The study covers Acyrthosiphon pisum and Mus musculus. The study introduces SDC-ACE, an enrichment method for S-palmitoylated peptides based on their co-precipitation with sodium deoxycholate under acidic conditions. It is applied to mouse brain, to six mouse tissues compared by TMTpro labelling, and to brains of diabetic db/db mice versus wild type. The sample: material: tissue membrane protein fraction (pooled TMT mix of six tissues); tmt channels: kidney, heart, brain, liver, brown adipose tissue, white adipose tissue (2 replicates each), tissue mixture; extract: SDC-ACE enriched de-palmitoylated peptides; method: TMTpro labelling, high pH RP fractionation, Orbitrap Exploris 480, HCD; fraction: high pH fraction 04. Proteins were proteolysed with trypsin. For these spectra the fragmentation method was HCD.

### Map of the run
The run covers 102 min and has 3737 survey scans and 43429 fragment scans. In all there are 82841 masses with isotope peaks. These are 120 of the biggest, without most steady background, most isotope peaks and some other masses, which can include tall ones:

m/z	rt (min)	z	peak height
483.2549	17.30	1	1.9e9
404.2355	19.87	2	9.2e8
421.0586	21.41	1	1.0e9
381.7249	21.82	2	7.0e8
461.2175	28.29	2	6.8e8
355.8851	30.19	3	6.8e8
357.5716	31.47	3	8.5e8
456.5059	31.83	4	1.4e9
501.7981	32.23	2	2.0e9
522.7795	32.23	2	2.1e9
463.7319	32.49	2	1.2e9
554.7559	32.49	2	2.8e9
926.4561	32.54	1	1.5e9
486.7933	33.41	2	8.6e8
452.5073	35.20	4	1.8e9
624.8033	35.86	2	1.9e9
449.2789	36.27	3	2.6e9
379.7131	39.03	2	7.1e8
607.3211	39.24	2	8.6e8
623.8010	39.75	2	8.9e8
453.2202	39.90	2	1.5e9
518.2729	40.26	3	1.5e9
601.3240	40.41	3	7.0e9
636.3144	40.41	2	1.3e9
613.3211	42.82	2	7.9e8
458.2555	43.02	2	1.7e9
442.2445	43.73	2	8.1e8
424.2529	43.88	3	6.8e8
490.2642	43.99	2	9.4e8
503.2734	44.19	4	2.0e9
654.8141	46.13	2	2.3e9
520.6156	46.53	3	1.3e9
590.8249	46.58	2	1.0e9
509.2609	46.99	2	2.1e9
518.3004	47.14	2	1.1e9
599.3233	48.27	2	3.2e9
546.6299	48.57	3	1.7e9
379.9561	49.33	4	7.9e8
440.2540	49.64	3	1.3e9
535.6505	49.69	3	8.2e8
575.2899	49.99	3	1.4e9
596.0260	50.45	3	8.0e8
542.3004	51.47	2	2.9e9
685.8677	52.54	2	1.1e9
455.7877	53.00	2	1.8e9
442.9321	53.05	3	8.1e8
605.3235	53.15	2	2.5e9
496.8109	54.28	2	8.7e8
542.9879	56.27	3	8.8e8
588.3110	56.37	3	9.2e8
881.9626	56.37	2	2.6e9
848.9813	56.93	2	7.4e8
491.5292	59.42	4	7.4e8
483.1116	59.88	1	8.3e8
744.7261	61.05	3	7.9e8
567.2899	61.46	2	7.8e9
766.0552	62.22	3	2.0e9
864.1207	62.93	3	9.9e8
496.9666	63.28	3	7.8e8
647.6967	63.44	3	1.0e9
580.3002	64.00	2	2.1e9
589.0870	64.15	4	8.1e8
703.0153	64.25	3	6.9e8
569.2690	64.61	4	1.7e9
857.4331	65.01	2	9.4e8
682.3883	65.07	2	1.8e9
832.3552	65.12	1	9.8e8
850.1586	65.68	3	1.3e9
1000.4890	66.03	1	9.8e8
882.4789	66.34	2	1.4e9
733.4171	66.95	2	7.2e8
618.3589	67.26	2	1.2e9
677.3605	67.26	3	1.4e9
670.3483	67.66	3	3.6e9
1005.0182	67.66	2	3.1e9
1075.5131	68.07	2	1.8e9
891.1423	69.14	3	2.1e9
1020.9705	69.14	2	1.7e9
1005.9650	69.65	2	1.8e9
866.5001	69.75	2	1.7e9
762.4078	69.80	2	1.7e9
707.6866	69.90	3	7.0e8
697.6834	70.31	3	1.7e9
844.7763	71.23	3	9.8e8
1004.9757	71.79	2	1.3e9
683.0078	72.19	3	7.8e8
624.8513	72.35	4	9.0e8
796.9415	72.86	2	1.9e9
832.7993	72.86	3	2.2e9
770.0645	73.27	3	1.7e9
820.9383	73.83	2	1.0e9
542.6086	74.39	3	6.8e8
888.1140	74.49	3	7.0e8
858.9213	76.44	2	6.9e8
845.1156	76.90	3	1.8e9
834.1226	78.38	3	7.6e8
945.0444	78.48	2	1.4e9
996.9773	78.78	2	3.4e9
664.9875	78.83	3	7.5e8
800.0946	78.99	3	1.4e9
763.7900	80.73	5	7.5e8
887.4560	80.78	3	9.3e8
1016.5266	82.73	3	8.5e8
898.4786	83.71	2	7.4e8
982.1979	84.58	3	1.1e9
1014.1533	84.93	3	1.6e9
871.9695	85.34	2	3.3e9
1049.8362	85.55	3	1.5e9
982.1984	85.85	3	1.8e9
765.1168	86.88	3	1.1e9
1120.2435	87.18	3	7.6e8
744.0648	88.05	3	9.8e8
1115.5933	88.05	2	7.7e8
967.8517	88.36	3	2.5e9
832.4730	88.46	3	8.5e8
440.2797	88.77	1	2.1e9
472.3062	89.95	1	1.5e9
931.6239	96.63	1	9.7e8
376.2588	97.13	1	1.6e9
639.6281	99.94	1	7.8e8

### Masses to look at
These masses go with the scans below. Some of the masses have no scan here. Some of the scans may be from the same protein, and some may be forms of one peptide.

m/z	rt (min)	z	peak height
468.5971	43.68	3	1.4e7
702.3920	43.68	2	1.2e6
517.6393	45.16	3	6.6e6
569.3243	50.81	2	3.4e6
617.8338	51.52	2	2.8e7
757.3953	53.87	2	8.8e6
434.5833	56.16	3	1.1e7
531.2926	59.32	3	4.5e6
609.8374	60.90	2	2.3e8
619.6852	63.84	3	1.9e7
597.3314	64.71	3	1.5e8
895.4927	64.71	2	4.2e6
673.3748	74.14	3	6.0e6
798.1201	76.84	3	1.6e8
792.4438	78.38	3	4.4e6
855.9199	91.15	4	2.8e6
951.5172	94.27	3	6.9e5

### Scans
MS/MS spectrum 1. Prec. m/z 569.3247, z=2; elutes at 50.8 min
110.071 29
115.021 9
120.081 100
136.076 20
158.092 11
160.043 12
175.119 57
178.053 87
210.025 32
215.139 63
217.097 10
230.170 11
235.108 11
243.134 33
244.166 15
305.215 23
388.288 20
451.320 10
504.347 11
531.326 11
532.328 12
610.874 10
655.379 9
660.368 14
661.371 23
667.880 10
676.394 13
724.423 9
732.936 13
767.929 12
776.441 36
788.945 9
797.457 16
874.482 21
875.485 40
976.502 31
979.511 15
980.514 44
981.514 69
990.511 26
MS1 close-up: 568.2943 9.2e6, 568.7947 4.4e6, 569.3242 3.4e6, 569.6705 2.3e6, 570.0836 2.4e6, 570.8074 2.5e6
Marked peaks: 175.119 = y_1, 158.092 = y_1-NH3, 655.379 = y_6-H2O, 305.215 = whole tag
Plausible peptides:
1. (tmtpro)-C(cam)IANSLR 60%

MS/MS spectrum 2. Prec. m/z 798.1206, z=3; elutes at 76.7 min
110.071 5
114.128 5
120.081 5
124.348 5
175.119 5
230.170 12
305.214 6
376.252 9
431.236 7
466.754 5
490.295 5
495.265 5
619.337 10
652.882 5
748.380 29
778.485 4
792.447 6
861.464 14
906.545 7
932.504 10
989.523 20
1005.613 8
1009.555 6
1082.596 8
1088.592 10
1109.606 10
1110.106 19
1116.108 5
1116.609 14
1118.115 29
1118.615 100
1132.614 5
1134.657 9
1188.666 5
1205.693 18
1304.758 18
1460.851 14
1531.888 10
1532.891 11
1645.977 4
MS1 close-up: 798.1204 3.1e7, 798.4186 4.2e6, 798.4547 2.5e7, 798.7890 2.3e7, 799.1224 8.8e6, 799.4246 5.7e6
Marked peaks: 175.119 = y_1, 778.485 = y_4, 906.545 = y_5, 1005.613 = y_6, 1134.657 = y_7, 1205.693 = y_8, 1304.758 = y_9, 652.882 = y_9++, 1460.851 = y_11, 1531.888 = y_12, 376.252 = b_1, 490.295 = b_2, 619.337 = b_3, 748.380 = b_4, 861.464 = b_5, 932.504 = b_6, 989.523 = b_7, 1088.592 = b_8, 1188.666 = y_8-NH3, 792.447 = p-NH3+++, 305.214 = whole tag, 1532.891 = y_12 iso1
Plausible peptides:
1. (tmtpro)-ANEELAGVVAEVQK(tmtpro)NGR 99%

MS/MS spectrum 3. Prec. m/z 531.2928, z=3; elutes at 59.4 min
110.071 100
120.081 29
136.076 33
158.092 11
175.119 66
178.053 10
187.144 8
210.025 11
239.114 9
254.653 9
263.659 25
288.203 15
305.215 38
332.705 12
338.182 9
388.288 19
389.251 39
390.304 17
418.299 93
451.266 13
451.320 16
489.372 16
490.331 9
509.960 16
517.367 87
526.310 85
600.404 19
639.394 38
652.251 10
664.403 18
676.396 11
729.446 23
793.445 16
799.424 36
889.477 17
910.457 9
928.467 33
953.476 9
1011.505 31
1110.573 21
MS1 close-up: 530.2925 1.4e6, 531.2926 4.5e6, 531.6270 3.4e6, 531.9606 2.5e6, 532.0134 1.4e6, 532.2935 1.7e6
Marked peaks: 175.119 = y_1, 288.203 = y_2, 389.251 = y_3, 526.310 = y_4, 263.659 = y_4++, 639.394 = y_5, 799.424 = y_6, 928.467 = y_7, 418.299 = b_1, 517.367 = b_2, 664.403 = b_3, 793.445 = b_4, 953.476 = b_5, 158.092 = y_1-NH3, 254.653 = y_4-H2O++, 910.457 = y_7-H2O, 1011.505 = y_8-CH4SO, 1110.573 = y_9-CH4SO, 600.404 = b_3-CH4SO, 729.446 = b_4-CH4SO, 889.477 = b_5-CH4SO, 390.304 = a_1, 489.372 = a_2, 509.960 = p-CH4SO+++, 239.114 = HT internal, 110.071 = imm. H, 305.215 = whole tag
Plausible peptides:
1. (tmtpro)-LVM(ox)EC(cam)IHTLR 99%

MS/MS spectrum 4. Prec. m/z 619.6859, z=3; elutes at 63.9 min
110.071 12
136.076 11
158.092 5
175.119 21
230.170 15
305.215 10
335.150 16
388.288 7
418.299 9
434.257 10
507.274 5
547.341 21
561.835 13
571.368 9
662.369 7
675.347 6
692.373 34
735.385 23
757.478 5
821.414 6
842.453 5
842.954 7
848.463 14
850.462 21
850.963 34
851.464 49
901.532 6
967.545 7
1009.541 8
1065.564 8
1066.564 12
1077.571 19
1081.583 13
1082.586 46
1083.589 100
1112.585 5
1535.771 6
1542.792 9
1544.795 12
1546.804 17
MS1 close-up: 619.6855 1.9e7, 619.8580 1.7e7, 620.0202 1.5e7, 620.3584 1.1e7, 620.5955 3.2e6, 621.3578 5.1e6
Marked peaks: 175.119 = y_1, 335.150 = y_2, 561.835 = y_6++, 434.257 = b_1, 735.385 = b_4, 848.463 = b_5, 158.092 = y_1-NH3, 305.215 = whole tag
Plausible peptides:
1. (tmtpro)-EVSDLIK(tmtpro)EC(cam)R 99%
Another precursor seems to contribute: (tmtpro)-LEPLGSYR/2 at m/z 619.86, with 547.341 = b_2, 692.373 = y_6, 757.478 = b_4, 821.414 = y_7, 901.532 = b_6

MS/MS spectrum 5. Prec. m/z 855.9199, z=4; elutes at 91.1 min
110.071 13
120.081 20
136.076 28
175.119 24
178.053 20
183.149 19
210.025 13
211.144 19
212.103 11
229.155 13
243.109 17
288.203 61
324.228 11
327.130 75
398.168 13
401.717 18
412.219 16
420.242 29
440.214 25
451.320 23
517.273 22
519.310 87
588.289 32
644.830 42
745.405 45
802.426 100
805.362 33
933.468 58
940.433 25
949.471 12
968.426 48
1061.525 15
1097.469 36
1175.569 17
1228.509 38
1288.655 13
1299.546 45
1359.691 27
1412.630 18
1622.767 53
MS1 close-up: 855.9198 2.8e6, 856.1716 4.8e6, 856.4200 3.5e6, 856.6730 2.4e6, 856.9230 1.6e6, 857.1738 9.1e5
Marked peaks: 175.119 = y_1, 288.203 = y_2, 517.273 = y_5, 805.362 = y_7, 968.426 = y_8, 1097.469 = y_9, 1228.509 = y_10, 1299.546 = y_11, 1412.630 = y_12, 1622.767 = y_14, 420.242 = b_1, 519.310 = b_2, 745.405 = b_4, 802.426 = b_5, 933.468 = b_6, 1061.525 = b_7, 1175.569 = b_8, 1288.655 = b_9, 1359.691 = b_10, 183.149 = LP-CO internal, 211.144 = LP internal, 212.103 = PN internal, 243.109 = QN internal, 324.228 = LPL internal, 327.130 = PND internal, 398.168 = APND internal, 440.214 = PNDL internal, 136.076 = imm. Y
Plausible peptides:
1. (tmtpro)-DVPEGMQNLAPNDLPLLAMEYC(cam)QGGDLR 99%

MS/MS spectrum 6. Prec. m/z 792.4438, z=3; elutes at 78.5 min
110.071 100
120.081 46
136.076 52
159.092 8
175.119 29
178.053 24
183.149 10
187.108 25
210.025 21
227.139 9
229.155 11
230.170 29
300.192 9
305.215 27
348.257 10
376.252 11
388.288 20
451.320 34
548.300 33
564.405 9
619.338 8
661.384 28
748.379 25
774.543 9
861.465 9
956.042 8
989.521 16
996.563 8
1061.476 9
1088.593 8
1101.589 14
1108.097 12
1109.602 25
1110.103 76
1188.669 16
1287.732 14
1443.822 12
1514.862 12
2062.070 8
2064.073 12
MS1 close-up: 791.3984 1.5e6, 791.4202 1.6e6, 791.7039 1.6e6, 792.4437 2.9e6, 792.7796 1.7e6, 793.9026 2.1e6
Marked peaks: 175.119 = y_1, 1188.669 = y_8, 1287.732 = y_9, 1443.822 = y_11, 1514.862 = y_12, 376.252 = b_1, 619.338 = b_3, 748.379 = b_4, 861.465 = b_5, 989.521 = b_7, 1088.593 = b_8, 348.257 = a_1, 305.215 = whole tag
Plausible peptides:
1. (tmtpro)-ANEELAGVVAEVQK(tmtpro)N(-nh3)GR 50%
2. (tmtpro)-ANEELAGVVAEVQ(-nh3)K(tmtpro)NGR 25%

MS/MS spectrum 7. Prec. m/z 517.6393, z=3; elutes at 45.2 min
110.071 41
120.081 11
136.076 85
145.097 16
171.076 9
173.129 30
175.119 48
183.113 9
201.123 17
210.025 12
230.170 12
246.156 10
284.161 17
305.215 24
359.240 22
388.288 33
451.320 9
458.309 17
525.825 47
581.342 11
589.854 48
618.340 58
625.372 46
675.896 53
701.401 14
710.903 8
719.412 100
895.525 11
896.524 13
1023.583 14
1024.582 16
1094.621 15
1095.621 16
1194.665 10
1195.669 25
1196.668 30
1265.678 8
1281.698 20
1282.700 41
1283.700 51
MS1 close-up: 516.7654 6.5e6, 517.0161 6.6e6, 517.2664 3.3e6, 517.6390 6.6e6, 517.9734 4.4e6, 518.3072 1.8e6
Marked peaks: 175.119 = y_1, 246.156 = y_2, 359.240 = y_3, 458.309 = y_4, 618.340 = y_5, 525.825 = y_6++, 589.854 = y_7++, 625.372 = y_8++, 675.896 = y_9++, 719.412 = y_10++, 201.123 = b_2, 581.342 = y_7-NH3++, 710.903 = y_10-NH3++, 183.113 = b_2-H2O, 284.161 = b_3-H2O, 173.129 = a_2, 305.215 = whole tag
Plausible peptides:
1. ISTAQK(tmtpro)C(cam)VLAR 99%

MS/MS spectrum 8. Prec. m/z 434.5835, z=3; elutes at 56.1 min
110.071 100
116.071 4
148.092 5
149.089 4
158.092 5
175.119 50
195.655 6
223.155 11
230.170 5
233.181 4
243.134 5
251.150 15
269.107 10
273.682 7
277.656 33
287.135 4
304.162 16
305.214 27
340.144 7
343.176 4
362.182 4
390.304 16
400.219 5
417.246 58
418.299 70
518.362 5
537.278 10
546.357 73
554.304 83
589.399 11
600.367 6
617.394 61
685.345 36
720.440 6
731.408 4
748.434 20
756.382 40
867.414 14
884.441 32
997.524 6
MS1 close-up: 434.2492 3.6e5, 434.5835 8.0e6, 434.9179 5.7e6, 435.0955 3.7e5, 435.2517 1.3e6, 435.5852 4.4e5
Marked peaks: 175.119 = y_1, 304.162 = y_2, 417.246 = y_3, 554.304 = y_4, 277.656 = y_4++, 685.345 = y_5, 343.176 = y_5++, 756.382 = y_6, 884.441 = y_7, 418.299 = b_1, 546.357 = b_2, 617.394 = b_3, 748.434 = b_4, 158.092 = y_1-NH3, 287.135 = y_2-NH3, 400.219 = y_3-NH3, 537.278 = y_4-NH3, 867.414 = y_7-NH3, 600.367 = b_3-NH3, 731.408 = b_4-NH3, 390.304 = a_1, 518.362 = a_2, 589.399 = a_3, 720.440 = a_4, 223.155 = HL-CO internal, 243.134 = LE internal, 251.150 = HL internal, 269.107 = MH internal, 340.144 = AMH internal, 110.071 = imm. H, 305.214 = whole tag
Plausible peptides:
1. (tmtpro)-LQAMHLER 99%

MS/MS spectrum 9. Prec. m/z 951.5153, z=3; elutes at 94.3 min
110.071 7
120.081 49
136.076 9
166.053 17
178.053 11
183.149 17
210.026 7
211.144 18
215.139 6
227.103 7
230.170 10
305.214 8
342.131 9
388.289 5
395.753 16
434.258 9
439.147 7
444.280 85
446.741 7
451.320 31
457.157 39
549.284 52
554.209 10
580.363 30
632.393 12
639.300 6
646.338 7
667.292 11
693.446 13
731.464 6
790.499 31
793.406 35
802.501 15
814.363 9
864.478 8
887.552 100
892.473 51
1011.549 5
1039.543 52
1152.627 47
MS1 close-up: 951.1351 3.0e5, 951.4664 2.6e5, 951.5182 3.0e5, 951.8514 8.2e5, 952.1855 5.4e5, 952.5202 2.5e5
Marked peaks: 451.320 = y_1, 580.363 = y_2, 693.446 = y_3, 790.499 = y_4, 395.753 = y_4++, 887.552 = y_5, 444.280 = y_5++, 434.258 = b_1, 549.284 = b_2, 646.338 = b_3, 793.406 = b_4, 892.473 = b_5, 1039.543 = b_6, 1152.627 = b_7, 864.478 = a_5, 1011.549 = a_6, 183.149 = IP-CO internal, 211.144 = IP internal, 227.103 = PE internal, 342.131 = PED internal, 457.157 = PEDD internal, 554.209 = PEDDP internal, 667.292 = PEDDPL internal, 120.081 = imm. F, 305.214 = whole tag
Plausible peptides:
1. (tmtpro)-EDPFVFIPEDDPLFPPIEK(tmtpro) 99%

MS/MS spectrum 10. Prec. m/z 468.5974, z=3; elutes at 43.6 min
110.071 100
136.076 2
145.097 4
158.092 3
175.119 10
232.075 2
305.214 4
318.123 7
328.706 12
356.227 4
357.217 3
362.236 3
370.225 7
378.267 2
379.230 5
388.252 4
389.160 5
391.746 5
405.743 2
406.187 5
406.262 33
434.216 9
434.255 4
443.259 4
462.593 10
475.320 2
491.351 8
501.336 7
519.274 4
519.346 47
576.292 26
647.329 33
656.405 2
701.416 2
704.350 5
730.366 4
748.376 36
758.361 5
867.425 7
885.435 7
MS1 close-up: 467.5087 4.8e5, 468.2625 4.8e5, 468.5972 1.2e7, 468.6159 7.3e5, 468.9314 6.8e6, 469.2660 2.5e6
Marked peaks: 175.119 = y_1, 406.187 = y_3, 519.274 = y_4, 576.292 = y_5, 647.329 = y_6, 748.376 = y_7, 885.435 = y_8, 406.262 = b_1, 519.346 = b_2, 656.405 = b_3, 328.706 = b_3++, 379.230 = b_4++, 443.259 = b_6++, 158.092 = y_1-NH3, 318.123 = y_2-NH3, 389.160 = y_3-NH3, 730.366 = y_7-H2O, 867.425 = y_8-H2O, 434.216 = y_8-H2O++, 501.336 = b_2-H2O, 370.225 = b_4-H2O++, 405.743 = b_5-H2O++, 434.255 = b_6-H2O++, 378.267 = a_1, 491.351 = a_2, 462.593 = p-H2O+++, 232.075 = AC(cam) internal, 110.071 = imm. H, 305.214 = whole tag
Plausible peptides:
1. (tmtpro)-TIHTAGLAC(cam)R 99%

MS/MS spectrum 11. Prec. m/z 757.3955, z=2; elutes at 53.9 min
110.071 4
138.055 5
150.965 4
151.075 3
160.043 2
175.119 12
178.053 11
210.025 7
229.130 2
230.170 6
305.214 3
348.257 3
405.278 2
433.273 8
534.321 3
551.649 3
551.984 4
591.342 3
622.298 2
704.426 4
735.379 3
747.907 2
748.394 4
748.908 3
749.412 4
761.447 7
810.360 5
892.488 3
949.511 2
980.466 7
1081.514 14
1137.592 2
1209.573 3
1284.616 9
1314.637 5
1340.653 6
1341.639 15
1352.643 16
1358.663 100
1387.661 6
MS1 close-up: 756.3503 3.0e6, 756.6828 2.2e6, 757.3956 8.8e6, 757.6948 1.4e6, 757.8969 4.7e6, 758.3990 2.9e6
Marked peaks: 175.119 = y_1, 622.298 = y_6, 810.360 = y_8, 980.466 = y_10, 1081.514 = y_11, 433.273 = b_1, 534.321 = b_2, 591.342 = b_3, 704.426 = b_4, 761.447 = b_5, 892.488 = b_6, 949.511 = b_7, 1137.592 = b_9, 229.130 = y_2-NH3, 405.278 = a_1, 748.394 = p-H2O++, 305.214 = whole tag
Plausible peptides:
1. (tmtpro)-QTGLGMGSTMAR 99%

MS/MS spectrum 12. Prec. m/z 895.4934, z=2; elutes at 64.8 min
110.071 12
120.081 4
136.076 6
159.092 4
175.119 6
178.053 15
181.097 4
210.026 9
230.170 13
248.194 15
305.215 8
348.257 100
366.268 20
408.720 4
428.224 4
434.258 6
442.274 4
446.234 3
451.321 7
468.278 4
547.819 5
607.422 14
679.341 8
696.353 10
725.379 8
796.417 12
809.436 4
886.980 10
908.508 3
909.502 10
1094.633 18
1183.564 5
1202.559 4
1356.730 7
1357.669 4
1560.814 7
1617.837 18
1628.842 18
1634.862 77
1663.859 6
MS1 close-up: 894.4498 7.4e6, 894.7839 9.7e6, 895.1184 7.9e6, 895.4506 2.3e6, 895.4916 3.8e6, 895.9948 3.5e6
Marked peaks: 451.321 = y_1, 607.422 = y_2, 1094.633 = y_6, 547.819 = y_6++, 1356.730 = y_8, 434.258 = b_1, 696.353 = b_3, 809.436 = b_4, 908.508 = b_5, 1183.564 = b_7, 886.980 = p-NH3++, 120.081 = imm. F, 305.215 = whole tag
Plausible peptides:
1. (tmtpro)-EFDLVC(cam)DRK(tmtpro) 99%

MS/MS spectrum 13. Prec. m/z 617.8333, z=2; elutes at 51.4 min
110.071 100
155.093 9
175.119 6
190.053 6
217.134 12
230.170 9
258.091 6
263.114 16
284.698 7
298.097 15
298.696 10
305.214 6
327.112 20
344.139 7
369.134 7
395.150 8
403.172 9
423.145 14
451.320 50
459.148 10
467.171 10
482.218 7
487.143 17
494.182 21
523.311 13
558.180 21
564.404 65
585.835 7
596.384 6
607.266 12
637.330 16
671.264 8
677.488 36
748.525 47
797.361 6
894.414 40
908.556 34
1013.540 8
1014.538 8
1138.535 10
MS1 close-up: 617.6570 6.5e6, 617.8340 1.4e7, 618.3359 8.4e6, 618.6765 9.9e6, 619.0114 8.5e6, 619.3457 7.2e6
Marked peaks: 451.320 = y_1, 564.404 = y_2, 677.488 = y_3, 748.525 = y_4, 908.556 = y_5, 523.311 = y_6++, 190.053 = b_1, 327.112 = b_2, 487.143 = b_3, 558.180 = b_4, 671.264 = b_5, 263.114 = b_2-CH4SO, 423.145 = b_3-CH4SO, 494.182 = b_4-CH4SO, 607.266 = b_5-CH4SO, 459.148 = a_3, 585.835 = p-CH4SO++, 298.097 = HC(cam) internal, 369.134 = HC(cam)A internal, 482.218 = HC(cam)AI internal, 110.071 = imm. H, 305.214 = whole tag
Plausible peptides:
1. (ac)-M(ox)HC(cam)AILK(tmtpro) 99%

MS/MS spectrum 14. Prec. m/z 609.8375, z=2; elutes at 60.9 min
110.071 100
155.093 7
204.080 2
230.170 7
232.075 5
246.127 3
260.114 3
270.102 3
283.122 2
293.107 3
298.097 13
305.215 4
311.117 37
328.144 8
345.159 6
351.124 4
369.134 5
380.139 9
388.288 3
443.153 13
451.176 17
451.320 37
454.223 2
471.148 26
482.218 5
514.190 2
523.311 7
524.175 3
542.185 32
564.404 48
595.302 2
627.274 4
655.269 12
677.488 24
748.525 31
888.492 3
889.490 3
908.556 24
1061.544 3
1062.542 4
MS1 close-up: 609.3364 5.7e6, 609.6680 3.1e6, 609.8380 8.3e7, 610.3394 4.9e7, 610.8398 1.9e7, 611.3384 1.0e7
Relative to scan 13, the neutral mass is about 15.99 Da lighter. Shared peaks include that scan's y_1, y_2, y_3, y_4, y_5 and y_6++. Moved by the same mass: that scan's b_2 to 311.117, b_3 to 471.148, b_4 to 542.185, b_5 to 655.269.
Marked peaks: 451.320 = y_1, 564.404 = y_2, 677.488 = y_3, 748.525 = y_4, 908.556 = y_5, 523.311 = y_6++, 311.117 = b_2, 471.148 = b_3, 542.185 = b_4, 655.269 = b_5, 293.107 = b_2-H2O, 524.175 = b_4-H2O, 283.122 = a_2, 443.153 = a_3, 514.190 = a_4, 627.274 = a_5, 204.080 = C(cam)A-CO internal, 232.075 = C(cam)A internal, 270.102 = HC(cam)-CO internal, 298.097 = HC(cam) internal, 345.159 = C(cam)AI internal, 369.134 = HC(cam)A internal, 482.218 = HC(cam)AI internal, 110.071 = imm. H, 305.215 = whole tag
Plausible peptides:
1. (ac)-MHC(cam)AILK(tmtpro) 99%

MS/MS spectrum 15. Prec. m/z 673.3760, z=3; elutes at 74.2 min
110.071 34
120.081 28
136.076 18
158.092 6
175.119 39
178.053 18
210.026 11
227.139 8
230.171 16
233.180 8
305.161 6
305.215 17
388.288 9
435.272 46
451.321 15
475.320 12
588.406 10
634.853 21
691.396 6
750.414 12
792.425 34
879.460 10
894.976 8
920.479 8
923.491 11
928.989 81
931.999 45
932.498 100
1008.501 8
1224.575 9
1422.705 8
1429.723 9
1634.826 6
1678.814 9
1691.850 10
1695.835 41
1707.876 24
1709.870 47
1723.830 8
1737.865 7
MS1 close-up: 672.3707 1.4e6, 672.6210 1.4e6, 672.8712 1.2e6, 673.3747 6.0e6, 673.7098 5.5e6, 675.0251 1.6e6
Marked peaks: 175.119 = y_1, 435.272 = y_3, 750.414 = y_6, 879.460 = y_7, 1008.501 = y_8, 1224.575 = y_10, 634.853 = b_6++, 691.396 = b_7++, 792.425 = b_9++, 158.092 = y_1-NH3, 305.161 = y_2-NH3, 120.081 = imm. F, 305.215 = whole tag
Plausible peptides:
1. (tmtpro)-GK(tmtpro)SEEELSDLFR 99%

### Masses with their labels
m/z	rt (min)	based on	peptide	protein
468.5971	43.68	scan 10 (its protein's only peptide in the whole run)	(tmtpro)-TIHTAGLAC(cam)R	Pan3 (rests on one peptide)
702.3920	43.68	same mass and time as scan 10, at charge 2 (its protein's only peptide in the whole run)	(tmtpro)-TIHTAGLAC(cam)R	Pan3 (rests on one peptide)
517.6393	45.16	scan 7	ISTAQK(tmtpro)C(cam)VLAR	Nup205
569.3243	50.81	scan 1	(tmtpro)-C(cam)IANSLR (uncertain)	Nup205, if the peptide is right
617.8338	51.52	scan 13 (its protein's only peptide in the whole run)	(ac)-M(ox)HC(cam)AILK(tmtpro)	Bbox1 (rests on one peptide)
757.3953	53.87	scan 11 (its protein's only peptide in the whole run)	(tmtpro)-QTGLGMGSTMAR	Slc22a6 (rests on one peptide)
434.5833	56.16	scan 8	(tmtpro)-LQAMHLER	Nsun2
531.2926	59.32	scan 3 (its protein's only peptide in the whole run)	(tmtpro)-LVM(ox)EC(cam)IHTLR	Ddo (rests on one peptide)
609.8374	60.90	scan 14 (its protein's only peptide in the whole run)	(ac)-MHC(cam)AILK(tmtpro)	Bbox1 (rests on one peptide)
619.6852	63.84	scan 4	(tmtpro)-EVSDLIK(tmtpro)EC(cam)R	Nup205
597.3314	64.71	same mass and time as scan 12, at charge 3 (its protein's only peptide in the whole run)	(tmtpro)-EFDLVC(cam)DRK(tmtpro)	Slc22a13 (rests on one peptide)
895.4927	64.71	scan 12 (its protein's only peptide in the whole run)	(tmtpro)-EFDLVC(cam)DRK(tmtpro)	Slc22a13 (rests on one peptide)
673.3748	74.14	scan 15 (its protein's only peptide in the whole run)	(tmtpro)-GK(tmtpro)SEEELSDLFR	Tnnc1 (rests on one peptide)
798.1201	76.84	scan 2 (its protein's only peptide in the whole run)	(tmtpro)-ANEELAGVVAEVQK(tmtpro)NGR	Arg1 (rests on one peptide)
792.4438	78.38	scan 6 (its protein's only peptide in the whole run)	(tmtpro)-ANEELAGVVAEVQK(tmtpro)N(-nh3)GR (only a guess)	Arg1, if the peptide is right (rests on one peptide)
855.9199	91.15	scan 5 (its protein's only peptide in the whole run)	(tmtpro)-DVPEGMQNLAPNDLPLLAMEYC(cam)QGGDLR	Ikbkb (rests on one peptide)
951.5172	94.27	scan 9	(tmtpro)-EDPFVFIPEDDPLFPPIEK(tmtpro)	Nsun2

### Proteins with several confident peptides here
- Scans 4 and 7: 2 peptides of MKIAA0225 protein (Nup205, Q6ZQG1). These scans cover residues 275-284 and 1926-1936 of its 2067 residues. Scan 1 may belong here too.
- Scans 8 and 9: 2 peptides of RNA cytosine C(5)-methyltransferase NSUN2 (Nsun2, Q1HFZ0). These scans cover residues 401-408 and 516-534 of its 757 residues.